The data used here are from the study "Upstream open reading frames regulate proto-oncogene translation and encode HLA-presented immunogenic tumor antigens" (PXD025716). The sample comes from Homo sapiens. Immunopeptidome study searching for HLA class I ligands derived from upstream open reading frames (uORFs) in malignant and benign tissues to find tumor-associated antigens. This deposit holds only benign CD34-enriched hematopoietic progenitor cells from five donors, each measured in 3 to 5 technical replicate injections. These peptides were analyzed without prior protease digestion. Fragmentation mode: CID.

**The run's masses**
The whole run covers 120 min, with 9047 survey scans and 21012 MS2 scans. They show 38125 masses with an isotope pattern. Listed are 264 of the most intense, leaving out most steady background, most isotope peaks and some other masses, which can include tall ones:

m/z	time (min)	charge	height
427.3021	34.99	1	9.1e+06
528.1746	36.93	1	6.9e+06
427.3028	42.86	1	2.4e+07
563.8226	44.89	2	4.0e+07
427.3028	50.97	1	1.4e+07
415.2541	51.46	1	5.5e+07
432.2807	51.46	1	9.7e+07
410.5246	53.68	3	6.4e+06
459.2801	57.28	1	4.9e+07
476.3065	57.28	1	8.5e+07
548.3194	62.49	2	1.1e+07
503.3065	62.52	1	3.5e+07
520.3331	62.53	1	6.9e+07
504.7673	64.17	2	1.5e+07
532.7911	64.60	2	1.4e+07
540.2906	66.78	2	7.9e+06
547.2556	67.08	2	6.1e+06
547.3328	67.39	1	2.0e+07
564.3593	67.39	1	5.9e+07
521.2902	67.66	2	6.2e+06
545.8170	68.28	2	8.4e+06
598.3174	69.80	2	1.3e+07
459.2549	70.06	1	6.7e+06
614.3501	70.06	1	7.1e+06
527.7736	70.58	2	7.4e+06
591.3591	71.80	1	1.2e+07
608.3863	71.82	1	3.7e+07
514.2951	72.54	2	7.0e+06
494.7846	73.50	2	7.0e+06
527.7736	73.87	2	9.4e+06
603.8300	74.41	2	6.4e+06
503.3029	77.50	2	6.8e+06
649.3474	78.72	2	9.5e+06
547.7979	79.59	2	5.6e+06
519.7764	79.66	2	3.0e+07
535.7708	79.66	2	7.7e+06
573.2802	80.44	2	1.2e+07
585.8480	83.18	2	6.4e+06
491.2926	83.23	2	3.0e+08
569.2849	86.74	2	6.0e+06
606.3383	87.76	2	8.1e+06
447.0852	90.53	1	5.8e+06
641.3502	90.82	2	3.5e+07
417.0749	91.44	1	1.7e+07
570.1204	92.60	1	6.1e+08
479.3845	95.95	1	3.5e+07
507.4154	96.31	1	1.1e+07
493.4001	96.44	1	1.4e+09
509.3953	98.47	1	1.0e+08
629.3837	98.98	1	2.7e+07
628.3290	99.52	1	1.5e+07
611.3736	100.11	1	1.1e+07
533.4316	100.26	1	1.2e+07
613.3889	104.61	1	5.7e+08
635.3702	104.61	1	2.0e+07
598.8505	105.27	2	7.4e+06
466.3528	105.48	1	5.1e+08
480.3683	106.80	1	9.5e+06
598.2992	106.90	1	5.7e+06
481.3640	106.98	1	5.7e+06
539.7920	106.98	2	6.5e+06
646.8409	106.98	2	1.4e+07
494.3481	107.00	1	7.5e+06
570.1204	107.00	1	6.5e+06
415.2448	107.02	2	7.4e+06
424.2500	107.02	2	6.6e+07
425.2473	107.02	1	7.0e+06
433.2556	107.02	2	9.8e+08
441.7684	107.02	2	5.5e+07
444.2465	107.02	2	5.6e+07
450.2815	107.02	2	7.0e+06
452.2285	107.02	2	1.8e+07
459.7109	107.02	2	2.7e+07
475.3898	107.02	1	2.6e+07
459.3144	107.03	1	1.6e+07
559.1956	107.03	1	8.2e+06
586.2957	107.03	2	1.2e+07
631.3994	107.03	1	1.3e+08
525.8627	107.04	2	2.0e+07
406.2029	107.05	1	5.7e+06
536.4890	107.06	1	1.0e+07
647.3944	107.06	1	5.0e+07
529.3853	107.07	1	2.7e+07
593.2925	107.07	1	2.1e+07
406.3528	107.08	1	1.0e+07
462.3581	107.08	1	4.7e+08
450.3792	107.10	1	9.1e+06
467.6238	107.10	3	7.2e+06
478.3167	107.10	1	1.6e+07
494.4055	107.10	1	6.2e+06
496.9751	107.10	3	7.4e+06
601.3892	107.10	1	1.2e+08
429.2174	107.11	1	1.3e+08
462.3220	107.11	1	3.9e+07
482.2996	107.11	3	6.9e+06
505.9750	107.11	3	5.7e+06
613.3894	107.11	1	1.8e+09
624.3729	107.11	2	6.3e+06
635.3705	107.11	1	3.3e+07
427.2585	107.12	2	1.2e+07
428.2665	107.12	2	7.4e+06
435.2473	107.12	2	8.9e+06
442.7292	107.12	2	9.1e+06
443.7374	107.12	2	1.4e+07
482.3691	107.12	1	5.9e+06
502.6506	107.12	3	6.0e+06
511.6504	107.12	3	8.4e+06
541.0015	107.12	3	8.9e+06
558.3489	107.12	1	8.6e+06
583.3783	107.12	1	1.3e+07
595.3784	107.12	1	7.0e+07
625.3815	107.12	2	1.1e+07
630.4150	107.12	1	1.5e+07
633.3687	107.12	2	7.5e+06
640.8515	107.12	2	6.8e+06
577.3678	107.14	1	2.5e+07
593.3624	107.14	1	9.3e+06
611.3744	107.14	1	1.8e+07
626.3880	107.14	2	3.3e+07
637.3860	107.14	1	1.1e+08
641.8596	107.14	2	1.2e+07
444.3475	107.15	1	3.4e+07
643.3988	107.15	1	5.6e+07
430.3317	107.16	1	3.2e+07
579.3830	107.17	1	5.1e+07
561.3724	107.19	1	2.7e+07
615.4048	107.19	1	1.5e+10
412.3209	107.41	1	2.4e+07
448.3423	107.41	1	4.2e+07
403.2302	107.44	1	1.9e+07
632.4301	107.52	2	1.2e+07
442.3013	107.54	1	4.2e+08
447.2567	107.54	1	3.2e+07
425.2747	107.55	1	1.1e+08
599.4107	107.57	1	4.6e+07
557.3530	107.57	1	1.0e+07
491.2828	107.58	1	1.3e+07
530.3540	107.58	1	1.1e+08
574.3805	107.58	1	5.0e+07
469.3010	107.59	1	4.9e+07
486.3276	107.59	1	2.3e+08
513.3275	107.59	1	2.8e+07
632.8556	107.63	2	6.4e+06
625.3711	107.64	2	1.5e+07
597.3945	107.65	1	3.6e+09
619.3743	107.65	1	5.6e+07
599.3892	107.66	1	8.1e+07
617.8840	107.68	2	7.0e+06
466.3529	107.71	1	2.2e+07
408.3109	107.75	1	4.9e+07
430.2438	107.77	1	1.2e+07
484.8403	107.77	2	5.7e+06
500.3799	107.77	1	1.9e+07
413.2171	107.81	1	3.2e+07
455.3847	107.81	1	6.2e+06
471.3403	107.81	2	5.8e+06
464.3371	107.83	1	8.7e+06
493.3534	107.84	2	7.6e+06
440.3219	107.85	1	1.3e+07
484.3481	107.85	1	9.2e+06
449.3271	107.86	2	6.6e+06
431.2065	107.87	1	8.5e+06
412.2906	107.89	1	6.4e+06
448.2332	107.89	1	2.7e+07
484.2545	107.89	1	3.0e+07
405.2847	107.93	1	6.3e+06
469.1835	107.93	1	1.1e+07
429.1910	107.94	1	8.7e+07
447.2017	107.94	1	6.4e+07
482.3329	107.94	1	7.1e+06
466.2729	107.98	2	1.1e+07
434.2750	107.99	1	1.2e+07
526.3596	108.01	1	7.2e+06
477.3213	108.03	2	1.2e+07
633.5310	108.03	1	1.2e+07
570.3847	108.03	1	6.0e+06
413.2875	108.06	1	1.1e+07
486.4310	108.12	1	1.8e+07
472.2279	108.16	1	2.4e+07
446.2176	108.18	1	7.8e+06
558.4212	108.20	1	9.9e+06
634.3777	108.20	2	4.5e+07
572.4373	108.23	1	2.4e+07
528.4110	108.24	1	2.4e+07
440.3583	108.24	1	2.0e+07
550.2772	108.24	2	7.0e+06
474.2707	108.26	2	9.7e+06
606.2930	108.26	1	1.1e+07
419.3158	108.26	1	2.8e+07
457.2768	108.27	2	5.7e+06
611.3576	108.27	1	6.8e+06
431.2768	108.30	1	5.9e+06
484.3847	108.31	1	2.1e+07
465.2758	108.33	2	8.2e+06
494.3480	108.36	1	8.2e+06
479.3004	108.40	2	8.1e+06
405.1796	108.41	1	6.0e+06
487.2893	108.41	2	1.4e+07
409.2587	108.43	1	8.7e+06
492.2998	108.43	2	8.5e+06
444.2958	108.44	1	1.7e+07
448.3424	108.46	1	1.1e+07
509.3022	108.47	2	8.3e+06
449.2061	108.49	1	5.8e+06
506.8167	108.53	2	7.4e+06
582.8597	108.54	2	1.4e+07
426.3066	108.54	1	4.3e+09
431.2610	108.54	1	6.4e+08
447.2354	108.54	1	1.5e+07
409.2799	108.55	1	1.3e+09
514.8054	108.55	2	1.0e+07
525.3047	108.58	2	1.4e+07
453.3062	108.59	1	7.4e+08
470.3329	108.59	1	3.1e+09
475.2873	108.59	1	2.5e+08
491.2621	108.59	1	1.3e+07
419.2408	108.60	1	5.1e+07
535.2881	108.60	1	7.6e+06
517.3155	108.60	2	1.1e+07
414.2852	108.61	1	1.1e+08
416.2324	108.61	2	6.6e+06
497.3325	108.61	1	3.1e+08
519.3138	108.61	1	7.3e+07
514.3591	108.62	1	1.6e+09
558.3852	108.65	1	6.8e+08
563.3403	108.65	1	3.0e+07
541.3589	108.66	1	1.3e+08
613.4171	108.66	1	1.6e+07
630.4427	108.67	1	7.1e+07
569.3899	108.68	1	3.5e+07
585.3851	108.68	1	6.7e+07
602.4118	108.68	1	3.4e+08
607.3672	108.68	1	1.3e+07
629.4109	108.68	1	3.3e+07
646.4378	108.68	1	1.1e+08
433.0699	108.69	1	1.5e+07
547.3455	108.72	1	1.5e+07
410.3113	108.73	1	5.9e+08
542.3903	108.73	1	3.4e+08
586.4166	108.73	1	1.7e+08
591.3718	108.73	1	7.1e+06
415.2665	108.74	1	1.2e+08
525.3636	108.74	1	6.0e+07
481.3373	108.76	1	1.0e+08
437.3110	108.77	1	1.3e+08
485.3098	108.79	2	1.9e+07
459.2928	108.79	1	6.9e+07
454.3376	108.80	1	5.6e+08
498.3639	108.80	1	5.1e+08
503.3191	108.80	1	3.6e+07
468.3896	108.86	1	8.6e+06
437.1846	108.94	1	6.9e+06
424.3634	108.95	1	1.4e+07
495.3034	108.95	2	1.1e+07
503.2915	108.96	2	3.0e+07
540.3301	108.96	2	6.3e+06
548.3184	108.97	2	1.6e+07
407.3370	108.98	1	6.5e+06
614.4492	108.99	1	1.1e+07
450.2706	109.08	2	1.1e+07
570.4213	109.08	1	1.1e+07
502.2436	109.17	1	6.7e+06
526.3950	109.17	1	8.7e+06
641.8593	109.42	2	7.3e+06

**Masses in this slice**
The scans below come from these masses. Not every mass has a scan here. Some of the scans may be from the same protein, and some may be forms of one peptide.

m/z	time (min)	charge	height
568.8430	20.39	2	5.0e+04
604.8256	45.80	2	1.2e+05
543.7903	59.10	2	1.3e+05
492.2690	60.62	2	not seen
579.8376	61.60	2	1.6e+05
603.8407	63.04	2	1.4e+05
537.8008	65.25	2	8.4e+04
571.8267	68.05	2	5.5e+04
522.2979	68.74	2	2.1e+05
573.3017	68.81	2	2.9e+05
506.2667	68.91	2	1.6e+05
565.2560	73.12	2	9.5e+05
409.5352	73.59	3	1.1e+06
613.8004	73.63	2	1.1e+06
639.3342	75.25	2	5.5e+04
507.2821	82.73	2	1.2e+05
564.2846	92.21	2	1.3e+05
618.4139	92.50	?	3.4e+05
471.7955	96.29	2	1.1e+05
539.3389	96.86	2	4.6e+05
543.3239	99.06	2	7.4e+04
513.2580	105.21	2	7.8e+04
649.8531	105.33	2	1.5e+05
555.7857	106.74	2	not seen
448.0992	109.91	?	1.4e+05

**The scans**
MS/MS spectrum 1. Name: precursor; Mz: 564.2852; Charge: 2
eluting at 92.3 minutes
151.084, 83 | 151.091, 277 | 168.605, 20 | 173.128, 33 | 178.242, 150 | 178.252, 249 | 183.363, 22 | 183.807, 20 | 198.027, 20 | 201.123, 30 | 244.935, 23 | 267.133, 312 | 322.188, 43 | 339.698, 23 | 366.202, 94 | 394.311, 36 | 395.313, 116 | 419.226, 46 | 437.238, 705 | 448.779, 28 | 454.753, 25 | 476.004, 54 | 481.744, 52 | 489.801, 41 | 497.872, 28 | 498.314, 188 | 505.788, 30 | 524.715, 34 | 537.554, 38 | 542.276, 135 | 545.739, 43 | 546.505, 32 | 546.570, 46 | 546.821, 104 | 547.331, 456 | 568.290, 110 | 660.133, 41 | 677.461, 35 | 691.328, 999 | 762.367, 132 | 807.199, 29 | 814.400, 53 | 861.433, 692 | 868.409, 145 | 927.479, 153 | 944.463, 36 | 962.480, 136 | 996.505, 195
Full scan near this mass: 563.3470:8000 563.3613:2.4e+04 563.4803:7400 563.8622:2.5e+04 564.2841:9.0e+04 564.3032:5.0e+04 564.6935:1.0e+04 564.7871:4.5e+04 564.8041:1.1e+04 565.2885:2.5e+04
Annotation: y2 267.133, y3 366.202, y4 437.238, b2 201.123, b6 691.328, b7 762.367, b8 861.433, b9 962.480, y4-H2O 419.226, b9-H2O 944.463, a2 173.128
Proposed peptide: VTFEDVAVTF 99%

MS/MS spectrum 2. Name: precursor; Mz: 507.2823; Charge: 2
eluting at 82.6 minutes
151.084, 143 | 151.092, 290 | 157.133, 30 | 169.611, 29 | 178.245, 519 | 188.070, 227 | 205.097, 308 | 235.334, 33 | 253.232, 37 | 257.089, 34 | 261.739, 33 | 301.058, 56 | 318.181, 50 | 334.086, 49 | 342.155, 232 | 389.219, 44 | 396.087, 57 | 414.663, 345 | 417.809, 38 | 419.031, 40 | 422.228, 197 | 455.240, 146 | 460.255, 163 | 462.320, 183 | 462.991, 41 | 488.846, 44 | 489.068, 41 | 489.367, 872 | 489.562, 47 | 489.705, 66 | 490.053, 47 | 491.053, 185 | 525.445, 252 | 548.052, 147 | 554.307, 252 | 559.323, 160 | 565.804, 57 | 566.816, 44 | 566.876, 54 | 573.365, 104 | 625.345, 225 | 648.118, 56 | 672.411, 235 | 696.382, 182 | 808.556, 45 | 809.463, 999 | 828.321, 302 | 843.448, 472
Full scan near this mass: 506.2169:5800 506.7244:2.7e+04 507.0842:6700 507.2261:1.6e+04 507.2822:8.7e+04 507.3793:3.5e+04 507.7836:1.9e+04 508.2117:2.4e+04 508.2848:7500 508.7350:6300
Annotation: y1 205.097, y2 342.155, y3 455.240, y4 554.307, y5 625.345, y6 696.382, y7 843.448, y7++ 422.228, b3 318.181, b4 389.219, b5 460.255, b6 559.323, b7 672.411, b8 809.463
Proposed peptide: AVFAAVLHW 99%

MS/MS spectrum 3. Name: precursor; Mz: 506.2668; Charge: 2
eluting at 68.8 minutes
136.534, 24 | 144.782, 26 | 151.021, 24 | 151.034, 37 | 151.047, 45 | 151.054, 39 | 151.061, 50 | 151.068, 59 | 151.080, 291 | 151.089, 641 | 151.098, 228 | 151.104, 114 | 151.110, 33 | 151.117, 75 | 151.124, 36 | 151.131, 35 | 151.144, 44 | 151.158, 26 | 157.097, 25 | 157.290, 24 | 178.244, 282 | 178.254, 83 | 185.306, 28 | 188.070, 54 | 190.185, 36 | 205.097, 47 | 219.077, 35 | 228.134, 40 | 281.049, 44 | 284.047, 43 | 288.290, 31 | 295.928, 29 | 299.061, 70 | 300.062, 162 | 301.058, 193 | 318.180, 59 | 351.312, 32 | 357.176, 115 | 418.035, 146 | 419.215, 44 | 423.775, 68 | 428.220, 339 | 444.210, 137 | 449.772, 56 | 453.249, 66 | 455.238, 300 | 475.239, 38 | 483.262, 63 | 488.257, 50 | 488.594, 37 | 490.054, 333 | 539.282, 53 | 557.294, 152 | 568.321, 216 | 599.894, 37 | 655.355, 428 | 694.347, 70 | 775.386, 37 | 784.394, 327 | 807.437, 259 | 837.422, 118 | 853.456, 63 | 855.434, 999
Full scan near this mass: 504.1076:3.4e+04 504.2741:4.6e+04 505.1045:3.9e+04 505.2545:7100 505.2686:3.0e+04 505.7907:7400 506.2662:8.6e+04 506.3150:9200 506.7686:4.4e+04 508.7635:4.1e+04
Annotation: y1 205.097, y2 318.180, y3 455.238, y4 568.321, y5 655.355, y6 784.394, y7 855.434, y7++ 428.220, b2 157.097, b3 228.134, b4 357.176, b5 444.210, b6 557.294, b7 694.347, b8 807.437, y7-H2O 837.422, y7-H2O++ 419.215, b6-H2O 539.282
Proposed peptide: GVAESIHLW 99%

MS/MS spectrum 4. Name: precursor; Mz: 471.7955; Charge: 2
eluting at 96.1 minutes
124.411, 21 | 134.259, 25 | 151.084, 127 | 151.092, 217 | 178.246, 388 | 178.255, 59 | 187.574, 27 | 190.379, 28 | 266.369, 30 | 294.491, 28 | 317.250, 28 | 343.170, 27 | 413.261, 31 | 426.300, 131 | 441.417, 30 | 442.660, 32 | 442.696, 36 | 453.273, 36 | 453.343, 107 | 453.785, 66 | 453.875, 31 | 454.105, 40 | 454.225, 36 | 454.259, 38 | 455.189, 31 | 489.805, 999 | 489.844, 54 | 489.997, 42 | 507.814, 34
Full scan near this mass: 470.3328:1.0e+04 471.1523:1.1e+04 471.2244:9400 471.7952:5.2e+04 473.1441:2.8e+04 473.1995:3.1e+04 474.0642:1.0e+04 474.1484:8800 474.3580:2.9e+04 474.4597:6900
Annotation: nothing assigned
Proposed peptide: no peptide assigned

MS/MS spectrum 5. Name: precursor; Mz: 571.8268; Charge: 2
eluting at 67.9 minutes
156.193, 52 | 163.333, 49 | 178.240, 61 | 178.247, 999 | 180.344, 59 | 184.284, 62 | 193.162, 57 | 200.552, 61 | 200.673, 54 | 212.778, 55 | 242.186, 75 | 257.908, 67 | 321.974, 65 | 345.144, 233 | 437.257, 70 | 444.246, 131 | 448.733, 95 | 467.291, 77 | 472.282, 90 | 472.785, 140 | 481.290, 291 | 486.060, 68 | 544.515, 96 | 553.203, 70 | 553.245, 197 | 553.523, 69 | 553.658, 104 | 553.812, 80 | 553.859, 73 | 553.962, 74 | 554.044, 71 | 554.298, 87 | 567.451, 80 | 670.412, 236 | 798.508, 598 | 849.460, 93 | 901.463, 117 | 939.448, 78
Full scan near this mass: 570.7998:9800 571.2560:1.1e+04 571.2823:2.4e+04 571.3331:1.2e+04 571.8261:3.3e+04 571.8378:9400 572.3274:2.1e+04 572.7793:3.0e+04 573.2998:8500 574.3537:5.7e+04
Annotation: y2 345.144, y7 901.463, b2 242.186, b4 444.246, b6 670.412, b7 798.508, b8++ 481.290, b8-H2O++ 472.282
Proposed peptide: KLSDLLKYY 99%

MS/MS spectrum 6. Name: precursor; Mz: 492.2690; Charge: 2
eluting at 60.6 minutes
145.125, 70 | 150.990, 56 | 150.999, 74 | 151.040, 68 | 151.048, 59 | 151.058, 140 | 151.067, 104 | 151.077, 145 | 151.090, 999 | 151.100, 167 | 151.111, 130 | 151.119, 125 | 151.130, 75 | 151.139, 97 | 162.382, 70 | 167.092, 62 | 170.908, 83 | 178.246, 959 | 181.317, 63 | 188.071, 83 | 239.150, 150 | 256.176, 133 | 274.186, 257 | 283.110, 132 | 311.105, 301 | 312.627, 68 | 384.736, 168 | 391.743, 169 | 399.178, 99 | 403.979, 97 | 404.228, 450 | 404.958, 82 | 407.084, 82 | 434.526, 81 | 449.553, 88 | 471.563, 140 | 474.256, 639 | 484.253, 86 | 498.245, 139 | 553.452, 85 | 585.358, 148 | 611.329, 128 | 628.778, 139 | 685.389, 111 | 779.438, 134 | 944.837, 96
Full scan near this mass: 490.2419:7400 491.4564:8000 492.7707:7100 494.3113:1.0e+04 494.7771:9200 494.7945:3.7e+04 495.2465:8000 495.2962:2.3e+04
Annotation: y3 399.178, y4 498.245, y5 611.329, b6 585.358, b8 779.438, y7-H2O++ 404.228
Proposed peptide: ASTLIVGHW 90%

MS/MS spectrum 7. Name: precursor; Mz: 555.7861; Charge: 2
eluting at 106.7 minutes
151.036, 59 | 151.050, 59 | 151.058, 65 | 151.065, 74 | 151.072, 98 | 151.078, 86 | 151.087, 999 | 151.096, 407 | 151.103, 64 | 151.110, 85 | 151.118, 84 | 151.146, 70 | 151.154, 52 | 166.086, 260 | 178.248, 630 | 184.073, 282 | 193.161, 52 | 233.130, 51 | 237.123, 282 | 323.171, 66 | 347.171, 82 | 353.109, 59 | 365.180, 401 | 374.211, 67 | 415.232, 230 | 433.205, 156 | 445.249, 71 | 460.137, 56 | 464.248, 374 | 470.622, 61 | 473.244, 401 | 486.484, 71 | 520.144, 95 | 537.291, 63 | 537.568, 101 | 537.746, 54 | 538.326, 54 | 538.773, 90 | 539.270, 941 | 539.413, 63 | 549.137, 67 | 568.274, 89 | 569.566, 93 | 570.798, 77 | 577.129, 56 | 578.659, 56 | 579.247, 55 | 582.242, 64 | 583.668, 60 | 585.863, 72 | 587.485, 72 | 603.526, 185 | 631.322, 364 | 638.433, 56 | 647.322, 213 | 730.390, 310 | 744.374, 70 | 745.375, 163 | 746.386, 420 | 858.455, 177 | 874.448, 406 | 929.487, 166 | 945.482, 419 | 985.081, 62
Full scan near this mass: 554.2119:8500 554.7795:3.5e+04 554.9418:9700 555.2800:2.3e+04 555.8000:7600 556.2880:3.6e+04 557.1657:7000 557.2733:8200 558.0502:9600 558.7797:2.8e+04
Annotation: y1 166.086, y2 237.123, y3 365.180, y4 464.248, b3 374.211, b5 647.322, b6 746.386, b7 874.448, b8 945.482, y3-H2O 347.171, y8-H2O 929.487, a2 233.130
Proposed peptide: YPLSWVQAF 98%

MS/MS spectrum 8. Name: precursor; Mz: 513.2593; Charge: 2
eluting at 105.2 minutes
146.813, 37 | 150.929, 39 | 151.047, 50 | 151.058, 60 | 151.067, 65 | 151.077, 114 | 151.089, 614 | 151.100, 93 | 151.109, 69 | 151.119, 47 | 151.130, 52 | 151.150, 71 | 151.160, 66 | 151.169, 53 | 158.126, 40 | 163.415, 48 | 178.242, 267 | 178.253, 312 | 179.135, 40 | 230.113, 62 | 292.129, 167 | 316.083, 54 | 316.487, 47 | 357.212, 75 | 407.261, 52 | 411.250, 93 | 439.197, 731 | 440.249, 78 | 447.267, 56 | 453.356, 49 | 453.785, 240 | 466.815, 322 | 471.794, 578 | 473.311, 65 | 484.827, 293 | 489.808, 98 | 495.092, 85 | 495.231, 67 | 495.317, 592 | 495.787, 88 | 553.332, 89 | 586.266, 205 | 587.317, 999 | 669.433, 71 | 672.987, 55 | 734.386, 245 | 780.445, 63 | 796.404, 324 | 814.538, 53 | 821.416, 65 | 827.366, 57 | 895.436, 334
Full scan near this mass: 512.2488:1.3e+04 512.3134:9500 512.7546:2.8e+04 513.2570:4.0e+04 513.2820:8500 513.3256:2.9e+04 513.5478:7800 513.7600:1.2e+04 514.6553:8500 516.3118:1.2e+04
Annotation: y2 292.129, y3 439.197, y4 586.266, y6 796.404, b3 230.113, b5 440.249, b6 587.317, b7 734.386, b8 821.416
Proposed peptide: SAAPLFFSW 99%

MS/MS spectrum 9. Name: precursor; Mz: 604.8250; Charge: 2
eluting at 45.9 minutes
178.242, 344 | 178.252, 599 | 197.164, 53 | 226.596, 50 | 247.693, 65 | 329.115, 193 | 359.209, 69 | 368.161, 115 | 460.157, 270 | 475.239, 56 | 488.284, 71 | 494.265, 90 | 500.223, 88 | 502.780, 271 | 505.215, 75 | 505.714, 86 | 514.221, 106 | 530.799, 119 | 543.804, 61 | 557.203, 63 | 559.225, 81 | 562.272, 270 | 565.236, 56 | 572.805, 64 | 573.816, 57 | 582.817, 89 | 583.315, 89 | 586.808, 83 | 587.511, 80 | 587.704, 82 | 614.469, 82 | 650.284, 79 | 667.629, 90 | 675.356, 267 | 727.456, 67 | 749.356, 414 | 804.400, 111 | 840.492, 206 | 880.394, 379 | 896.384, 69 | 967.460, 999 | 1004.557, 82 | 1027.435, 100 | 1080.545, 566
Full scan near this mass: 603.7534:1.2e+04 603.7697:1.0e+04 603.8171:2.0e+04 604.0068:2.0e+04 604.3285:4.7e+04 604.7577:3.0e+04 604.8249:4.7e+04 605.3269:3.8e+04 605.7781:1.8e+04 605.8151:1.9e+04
Annotation: y3 475.239, y4 562.272, y5 675.356, y6 804.400, y7 967.460, y8 1080.545, b8 1004.557, b8++ 502.780, b8-NH3++ 494.265
Proposed peptide: KIYEISNRW 99%
Probable co-eluting peptide: TRNDYVMM(+15.99)Y/2 at m/z 604.76, with y2 329.115, y3 460.157, y4 559.225, b5 650.284, b6 749.356, b7 880.394, b8 1027.435

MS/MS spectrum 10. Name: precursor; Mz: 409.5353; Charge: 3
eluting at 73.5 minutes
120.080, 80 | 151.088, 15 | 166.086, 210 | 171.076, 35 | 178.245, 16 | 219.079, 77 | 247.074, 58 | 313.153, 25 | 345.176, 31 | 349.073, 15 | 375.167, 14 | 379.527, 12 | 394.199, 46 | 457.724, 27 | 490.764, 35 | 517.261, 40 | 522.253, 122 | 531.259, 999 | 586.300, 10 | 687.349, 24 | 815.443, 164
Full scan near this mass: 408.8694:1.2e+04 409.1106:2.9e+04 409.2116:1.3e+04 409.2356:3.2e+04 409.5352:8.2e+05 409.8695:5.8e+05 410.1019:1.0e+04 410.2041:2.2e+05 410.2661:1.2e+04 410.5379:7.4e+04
Annotation: y1 166.086, y2 313.153, y7++ 490.764, b2 247.074, b3 375.167, b7++ 457.724, b8++ 531.259, b5-H2O 586.300, b8-H2O++ 522.253, a2 219.079, Imm-F 120.080
Proposed peptide: DMKTKYFFF 99%

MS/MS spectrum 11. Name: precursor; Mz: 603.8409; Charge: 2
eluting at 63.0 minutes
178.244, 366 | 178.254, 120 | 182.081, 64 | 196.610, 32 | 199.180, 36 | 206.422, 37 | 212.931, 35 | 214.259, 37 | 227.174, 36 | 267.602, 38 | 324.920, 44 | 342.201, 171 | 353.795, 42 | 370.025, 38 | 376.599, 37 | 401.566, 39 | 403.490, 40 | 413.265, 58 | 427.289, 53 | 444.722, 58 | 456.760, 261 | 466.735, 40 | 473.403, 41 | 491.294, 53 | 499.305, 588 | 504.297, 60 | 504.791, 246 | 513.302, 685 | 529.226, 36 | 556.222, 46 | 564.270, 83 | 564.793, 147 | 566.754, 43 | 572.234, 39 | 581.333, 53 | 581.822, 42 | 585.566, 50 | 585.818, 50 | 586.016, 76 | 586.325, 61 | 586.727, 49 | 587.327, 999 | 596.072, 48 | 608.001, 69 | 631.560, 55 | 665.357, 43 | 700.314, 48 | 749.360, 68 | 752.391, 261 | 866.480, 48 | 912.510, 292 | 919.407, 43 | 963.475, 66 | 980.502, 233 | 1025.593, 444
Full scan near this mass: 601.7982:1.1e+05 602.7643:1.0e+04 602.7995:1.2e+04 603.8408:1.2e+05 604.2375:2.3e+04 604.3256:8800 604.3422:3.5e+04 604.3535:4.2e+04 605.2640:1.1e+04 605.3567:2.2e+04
Annotation: y1 182.081, y5 665.357, y6 752.391, y8 980.502, b2 227.174, b3 342.201, b8 912.510, b8++ 456.760, b9 1025.593, b9++ 513.302, y8-NH3 963.475, b9-H2O++ 504.297, b9-NH3++ 504.791, a2 199.180
Proposed peptide: LLDISQKNLY 99%

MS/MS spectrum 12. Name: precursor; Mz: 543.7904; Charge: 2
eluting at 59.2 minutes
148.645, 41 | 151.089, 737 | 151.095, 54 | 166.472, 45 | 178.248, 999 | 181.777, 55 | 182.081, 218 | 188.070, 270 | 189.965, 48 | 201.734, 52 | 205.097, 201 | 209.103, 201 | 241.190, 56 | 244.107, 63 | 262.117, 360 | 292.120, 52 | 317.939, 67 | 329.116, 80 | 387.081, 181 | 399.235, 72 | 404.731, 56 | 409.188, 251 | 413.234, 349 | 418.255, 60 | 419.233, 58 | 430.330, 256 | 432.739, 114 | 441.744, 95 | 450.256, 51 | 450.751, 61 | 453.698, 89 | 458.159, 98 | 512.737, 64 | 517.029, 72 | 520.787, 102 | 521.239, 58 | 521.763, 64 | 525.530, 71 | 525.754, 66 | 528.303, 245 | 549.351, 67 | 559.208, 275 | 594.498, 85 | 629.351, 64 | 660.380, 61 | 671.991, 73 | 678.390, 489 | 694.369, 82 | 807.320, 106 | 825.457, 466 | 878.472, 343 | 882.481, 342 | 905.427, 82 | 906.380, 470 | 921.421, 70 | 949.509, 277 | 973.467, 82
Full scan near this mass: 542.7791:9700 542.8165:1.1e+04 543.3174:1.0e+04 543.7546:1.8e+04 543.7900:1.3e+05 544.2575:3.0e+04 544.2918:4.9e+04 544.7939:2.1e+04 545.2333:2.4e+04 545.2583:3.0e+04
Annotation: y1 205.097, y2 262.117, y3 409.188, y7 878.472, y8 949.509, b2 209.103, b5 549.351, b6 678.390, b7 825.457, b7++ 413.234, b8 882.481, b8++ 441.744, y2-H2O 244.107, b4-H2O 418.255, b4-NH3 419.233, b6-H2O 660.380, b8-H2O++ 432.739
Proposed peptide: HAKVLEFGW 99%

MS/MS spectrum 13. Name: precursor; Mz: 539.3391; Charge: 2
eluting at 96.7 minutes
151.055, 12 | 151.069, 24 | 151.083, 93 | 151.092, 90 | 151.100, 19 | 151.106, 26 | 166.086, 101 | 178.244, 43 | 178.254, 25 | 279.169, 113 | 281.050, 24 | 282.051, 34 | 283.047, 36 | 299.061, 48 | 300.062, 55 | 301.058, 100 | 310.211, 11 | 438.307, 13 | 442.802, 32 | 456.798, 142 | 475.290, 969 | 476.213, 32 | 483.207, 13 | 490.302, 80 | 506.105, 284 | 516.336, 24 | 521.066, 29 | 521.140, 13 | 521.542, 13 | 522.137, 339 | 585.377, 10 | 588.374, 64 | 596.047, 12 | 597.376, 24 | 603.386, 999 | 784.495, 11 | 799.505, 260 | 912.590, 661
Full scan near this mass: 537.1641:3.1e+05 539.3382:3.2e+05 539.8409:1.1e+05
Annotation: y1 166.086, y2 279.169, y4 475.290, y5 588.374, b4 490.302, b5 603.386, b7 799.505, b8 912.590, b8++ 456.798, b5-H2O 585.377, internal IPV 310.211
Proposed peptide: KTFLIPVLF 99%

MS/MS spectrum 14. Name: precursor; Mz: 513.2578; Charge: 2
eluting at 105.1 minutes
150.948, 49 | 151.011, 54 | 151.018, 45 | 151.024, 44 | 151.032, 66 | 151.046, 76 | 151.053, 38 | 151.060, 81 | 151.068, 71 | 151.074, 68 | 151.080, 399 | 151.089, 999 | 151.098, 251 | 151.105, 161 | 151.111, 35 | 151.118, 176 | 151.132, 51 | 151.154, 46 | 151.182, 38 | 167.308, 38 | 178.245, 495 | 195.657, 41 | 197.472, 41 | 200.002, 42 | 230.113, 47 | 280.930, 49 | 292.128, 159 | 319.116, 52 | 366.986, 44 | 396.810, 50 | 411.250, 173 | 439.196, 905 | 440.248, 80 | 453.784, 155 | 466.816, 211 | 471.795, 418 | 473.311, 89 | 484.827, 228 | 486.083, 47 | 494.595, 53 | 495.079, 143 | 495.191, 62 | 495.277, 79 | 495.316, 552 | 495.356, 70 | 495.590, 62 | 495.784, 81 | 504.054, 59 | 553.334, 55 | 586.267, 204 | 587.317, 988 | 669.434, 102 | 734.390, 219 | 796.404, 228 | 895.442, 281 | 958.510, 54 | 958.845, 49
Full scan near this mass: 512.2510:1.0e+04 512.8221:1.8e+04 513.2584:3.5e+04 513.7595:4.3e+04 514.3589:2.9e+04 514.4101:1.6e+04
Same precursor as scan 8 and at about the same time. Recurring here: scan 8's b3, b5, b6, b7, y2, y3, y4 and y6.
Annotation: y2 292.128, y3 439.196, y4 586.267, y6 796.404, b3 230.113, b5 440.248, b6 587.317, b7 734.390
Proposed peptide: SAAPLFFSW 99%

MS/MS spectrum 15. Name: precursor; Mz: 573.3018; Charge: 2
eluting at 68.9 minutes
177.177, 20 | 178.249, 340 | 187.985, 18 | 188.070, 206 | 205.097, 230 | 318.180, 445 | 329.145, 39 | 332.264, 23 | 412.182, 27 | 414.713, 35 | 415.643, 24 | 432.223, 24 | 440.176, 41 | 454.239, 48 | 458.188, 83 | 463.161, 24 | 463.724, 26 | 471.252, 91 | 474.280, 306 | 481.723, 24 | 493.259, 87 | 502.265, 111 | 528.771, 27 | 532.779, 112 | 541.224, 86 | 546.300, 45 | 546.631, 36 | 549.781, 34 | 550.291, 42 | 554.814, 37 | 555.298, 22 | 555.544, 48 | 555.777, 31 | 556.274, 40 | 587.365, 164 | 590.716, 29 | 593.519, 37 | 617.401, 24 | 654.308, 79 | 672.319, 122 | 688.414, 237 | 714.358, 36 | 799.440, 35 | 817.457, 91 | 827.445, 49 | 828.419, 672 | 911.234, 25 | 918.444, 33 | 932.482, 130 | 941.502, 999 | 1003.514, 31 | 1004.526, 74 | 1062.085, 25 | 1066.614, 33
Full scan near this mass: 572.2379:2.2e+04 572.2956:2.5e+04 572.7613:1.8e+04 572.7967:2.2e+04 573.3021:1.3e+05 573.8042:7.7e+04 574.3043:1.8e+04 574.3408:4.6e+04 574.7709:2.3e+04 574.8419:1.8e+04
Annotation: y1 205.097, y2 318.180, y3 474.280, y4 587.365, y5 688.414, y6 817.457, y7 932.482, y8 1003.514, y8++ 502.265, b4 329.145, b5 458.188, b7 672.319, b8 828.419, b8++ 414.713, b9 941.502, b9++ 471.252, y6-H2O 799.440, y8-H2O++ 493.259, y9-H2O++ 528.771, b5-H2O 440.176, b6-H2O 541.224, b7-H2O 654.308
Proposed peptide: AAADETLRLW 99%

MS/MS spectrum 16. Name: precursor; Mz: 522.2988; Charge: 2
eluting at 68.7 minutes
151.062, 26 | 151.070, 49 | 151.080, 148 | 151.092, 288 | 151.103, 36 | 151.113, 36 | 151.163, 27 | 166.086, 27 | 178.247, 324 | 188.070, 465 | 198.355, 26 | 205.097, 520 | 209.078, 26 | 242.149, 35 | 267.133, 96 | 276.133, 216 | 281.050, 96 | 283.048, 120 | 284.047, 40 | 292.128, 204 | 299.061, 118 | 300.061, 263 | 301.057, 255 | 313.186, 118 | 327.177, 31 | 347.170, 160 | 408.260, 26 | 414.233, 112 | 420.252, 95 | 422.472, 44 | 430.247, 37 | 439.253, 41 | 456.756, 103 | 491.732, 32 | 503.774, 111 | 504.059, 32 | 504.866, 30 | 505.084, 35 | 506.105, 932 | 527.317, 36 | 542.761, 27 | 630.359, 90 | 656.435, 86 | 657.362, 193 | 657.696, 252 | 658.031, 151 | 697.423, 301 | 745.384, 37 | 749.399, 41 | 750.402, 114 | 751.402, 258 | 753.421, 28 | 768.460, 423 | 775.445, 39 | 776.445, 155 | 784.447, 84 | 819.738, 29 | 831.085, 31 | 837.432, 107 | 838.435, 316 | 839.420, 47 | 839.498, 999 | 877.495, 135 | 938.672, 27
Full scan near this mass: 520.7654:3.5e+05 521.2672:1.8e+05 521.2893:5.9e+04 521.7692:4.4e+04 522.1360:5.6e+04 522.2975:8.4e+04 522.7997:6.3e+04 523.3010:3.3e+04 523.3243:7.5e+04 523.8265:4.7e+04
Annotation: y1 205.097, y2 276.133, y3 347.170, y6 630.359, y7 745.384, b4 414.233, b5 527.317, b7 697.423, b8 768.460, b9 839.498, b9++ 420.252, internal GLA 242.149, internal GLAA 313.186
Proposed peptide: KVADIGLAAW 99%

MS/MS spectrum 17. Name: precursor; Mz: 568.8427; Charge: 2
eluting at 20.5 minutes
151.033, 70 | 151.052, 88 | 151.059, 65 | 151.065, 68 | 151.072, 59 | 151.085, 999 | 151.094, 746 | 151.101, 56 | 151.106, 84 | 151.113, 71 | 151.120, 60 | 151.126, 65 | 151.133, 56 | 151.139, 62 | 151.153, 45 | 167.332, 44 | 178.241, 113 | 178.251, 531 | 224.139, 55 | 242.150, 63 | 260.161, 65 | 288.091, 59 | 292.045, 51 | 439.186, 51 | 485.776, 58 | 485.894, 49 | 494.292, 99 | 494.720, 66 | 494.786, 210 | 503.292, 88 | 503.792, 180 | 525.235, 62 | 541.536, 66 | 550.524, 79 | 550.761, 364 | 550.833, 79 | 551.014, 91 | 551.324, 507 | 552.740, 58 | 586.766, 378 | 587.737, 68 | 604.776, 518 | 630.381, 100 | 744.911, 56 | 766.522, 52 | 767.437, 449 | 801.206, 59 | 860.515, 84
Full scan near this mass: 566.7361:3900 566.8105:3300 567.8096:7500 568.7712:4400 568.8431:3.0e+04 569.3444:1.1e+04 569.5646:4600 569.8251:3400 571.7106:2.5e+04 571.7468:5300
Annotation: y2 260.161, y5 630.381, y6 767.437, b2 242.150, b8++ 503.292, b2-H2O 224.139, b8-H2O++ 494.292, b8-NH3++ 494.786
Proposed peptide: QLKHKLEQL 60%

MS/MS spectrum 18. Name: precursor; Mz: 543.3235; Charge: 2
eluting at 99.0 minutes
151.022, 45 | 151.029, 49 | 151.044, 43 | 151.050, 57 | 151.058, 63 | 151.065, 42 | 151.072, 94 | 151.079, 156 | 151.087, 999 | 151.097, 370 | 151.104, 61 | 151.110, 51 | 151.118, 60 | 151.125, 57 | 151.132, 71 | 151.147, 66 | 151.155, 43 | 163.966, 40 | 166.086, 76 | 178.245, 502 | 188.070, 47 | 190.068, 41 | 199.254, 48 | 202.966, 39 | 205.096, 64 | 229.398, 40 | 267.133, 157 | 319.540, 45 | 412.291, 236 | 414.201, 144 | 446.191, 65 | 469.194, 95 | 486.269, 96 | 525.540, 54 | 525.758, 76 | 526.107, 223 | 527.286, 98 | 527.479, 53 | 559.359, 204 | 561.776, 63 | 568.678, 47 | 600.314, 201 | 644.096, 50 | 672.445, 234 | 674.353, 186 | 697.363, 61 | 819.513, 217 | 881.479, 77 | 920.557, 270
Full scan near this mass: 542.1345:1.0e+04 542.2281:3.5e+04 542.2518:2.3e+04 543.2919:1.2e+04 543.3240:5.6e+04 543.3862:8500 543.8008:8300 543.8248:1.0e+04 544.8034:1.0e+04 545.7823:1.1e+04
Annotation: y1 166.086, y2 267.133, y3 414.201, y4 527.286, y5 674.353, b4 412.291, b5 559.359, b6 672.445, b7 819.513, b8 920.557
Proposed peptide: KALVFLFTF 99%

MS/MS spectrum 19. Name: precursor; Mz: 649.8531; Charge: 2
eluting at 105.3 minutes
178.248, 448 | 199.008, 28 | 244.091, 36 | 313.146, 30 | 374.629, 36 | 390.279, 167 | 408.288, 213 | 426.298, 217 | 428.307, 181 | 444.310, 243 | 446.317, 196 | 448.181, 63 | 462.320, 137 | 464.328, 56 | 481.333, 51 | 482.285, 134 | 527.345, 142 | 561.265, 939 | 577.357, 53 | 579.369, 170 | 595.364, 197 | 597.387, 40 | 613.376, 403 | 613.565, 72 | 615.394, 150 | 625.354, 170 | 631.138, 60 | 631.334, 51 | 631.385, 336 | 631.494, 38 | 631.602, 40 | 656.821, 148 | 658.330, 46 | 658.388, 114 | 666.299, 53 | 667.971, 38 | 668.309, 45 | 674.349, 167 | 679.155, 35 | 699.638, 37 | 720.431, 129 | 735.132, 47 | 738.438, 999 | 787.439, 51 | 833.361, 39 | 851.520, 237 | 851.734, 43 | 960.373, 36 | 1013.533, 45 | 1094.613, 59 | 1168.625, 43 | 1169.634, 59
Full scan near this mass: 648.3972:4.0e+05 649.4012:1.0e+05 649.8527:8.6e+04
Annotation: y3 448.181, y4 561.265, y5 674.349, y6 787.439, y8 1013.533, b6 625.354, b7 738.438, b8 851.520, b10 1094.613, b7-H2O 720.431
Proposed peptide: LTAPELILDQW 99%

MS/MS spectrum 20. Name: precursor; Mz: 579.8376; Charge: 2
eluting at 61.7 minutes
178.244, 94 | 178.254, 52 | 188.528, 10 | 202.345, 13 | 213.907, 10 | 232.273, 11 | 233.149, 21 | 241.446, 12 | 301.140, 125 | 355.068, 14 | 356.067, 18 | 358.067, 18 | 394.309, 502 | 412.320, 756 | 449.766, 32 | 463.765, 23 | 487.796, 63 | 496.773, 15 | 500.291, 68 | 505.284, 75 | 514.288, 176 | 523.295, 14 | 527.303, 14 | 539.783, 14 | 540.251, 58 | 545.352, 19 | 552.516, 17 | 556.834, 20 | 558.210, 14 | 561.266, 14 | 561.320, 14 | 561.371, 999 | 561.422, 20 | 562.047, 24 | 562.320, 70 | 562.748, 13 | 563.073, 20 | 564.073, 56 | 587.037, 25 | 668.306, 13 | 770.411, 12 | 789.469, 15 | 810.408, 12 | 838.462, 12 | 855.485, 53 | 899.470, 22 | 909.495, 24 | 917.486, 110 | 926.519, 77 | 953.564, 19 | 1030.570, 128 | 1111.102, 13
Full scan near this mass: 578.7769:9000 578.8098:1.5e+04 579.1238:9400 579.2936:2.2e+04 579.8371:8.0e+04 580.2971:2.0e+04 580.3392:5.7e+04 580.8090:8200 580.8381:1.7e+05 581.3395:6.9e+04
Annotation: y2 233.149, y6 770.411, y7 917.486, y8 1030.570, b4 545.352, b6 855.485, b7 926.519, b7++ 463.765, b8++ 514.288, y7-H2O 899.470, b6-NH3 838.462, b7-NH3 909.495, b8-H2O++ 505.284
Proposed peptide: KIFRYFATL 99%

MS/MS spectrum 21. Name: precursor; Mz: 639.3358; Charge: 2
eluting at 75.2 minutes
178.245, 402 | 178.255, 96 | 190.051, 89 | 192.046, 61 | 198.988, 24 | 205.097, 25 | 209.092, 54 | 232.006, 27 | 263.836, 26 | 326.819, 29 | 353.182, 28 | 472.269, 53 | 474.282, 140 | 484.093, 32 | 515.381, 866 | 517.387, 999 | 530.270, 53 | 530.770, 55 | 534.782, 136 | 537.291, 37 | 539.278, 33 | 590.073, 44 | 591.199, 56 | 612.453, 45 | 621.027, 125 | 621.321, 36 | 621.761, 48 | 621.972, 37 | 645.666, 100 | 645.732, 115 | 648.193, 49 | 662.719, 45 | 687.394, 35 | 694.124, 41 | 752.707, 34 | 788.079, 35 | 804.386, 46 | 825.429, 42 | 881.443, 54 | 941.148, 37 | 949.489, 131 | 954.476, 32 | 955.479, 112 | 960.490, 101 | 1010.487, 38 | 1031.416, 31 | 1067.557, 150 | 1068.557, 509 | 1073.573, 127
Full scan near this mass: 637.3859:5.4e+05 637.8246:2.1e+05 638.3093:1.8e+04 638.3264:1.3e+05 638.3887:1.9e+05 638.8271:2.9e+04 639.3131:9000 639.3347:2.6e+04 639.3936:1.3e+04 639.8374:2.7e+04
Annotation: y1 205.097, y3 474.282, y5 687.394, y7 949.489, y8++ 539.278, b7 804.386, b8 960.490, b9 1073.573, b9++ 537.291, y8-H2O++ 530.270, y8-H2O++ 13C 530.770
Proposed peptide: VTQFDNVRLW 90%

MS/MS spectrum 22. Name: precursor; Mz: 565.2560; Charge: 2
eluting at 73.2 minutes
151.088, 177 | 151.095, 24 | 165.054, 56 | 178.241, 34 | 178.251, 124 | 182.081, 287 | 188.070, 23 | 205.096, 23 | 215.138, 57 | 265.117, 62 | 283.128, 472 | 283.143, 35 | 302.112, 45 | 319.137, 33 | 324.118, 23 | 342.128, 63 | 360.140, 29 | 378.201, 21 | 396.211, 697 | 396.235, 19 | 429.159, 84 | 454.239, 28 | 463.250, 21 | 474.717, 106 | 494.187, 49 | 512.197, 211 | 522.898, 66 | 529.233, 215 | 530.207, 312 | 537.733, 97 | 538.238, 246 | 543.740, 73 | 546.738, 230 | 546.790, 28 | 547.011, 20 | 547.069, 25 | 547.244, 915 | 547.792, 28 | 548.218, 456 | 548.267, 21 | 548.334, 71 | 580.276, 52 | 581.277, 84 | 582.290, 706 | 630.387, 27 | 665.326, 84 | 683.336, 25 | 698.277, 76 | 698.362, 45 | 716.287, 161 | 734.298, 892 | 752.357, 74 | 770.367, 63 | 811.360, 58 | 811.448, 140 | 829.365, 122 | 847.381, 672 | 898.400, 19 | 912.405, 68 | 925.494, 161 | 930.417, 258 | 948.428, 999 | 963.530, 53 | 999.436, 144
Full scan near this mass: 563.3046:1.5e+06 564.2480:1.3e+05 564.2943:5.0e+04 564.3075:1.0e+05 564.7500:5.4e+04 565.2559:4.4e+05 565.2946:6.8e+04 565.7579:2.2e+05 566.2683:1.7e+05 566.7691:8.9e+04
Annotation: y1 182.081, y2 283.128, y3 396.211, y4 582.290, y5 683.336, y6 770.367, b3 360.140, b5 548.218, b6 734.298, b7 847.381, b8 948.428, y2-H2O 265.117, y3-H2O 378.201, y5-H2O 665.326, y6-H2O 752.357, b3-H2O 342.128, b4-H2O 429.159, b5-H2O 530.207, b6-H2O 716.287, b7-H2O 829.365, b8-H2O 930.417, internal LT 215.138
Proposed peptide: ETESTWLTY 99%

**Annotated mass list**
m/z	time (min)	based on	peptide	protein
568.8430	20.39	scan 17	QLKHKLEQL (uncertain)	MYC, if the peptide is right
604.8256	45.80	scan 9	KIYEISNRW	EXOSC10
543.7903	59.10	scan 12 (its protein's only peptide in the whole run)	HAKVLEFGW	TNS1 (rests on one peptide)
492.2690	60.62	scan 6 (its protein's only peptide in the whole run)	ASTLIVGHW	WDR76 (rests on one peptide)
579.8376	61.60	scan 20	KIFRYFATL	MICU1
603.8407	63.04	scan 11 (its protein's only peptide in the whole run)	LLDISQKNLY	ZNF439 (rests on one peptide)
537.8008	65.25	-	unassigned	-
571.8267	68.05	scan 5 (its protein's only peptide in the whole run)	KLSDLLKYY	SNX6 (rests on one peptide)
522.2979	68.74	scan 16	KVADIGLAAW	AHCY
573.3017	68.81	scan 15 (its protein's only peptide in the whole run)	AAADETLRLW	CDC20 (rests on one peptide)
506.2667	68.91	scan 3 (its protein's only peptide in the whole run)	GVAESIHLW	WDR18 (rests on one peptide)
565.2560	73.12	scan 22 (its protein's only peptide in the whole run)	ETESTWLTY	BAALC (rests on one peptide)
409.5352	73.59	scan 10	DMKTKYFFF	SPCS3
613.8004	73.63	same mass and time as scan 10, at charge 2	DMKTKYFFF	SPCS3
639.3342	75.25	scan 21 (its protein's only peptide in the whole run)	VTQFDNVRLW	SMARCC2 (rests on one peptide)
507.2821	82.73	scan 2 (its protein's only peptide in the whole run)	AVFAAVLHW	DPY19L1 (rests on one peptide)
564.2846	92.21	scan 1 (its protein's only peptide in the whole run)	VTFEDVAVTF	ZNF543 (or a close relative) (rests on one peptide)
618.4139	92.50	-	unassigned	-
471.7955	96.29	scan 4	unassigned	-
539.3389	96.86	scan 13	KTFLIPVLF	HERC3
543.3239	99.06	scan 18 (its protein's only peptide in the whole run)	KALVFLFTF	FANCA (rests on one peptide)
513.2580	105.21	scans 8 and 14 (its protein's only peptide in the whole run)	SAAPLFFSW	TMEM69 (rests on one peptide)
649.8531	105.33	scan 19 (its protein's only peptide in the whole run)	LTAPELILDQW	ESYT1 (rests on one peptide)
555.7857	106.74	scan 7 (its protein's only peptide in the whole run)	YPLSWVQAF	SENP7 (rests on one peptide)
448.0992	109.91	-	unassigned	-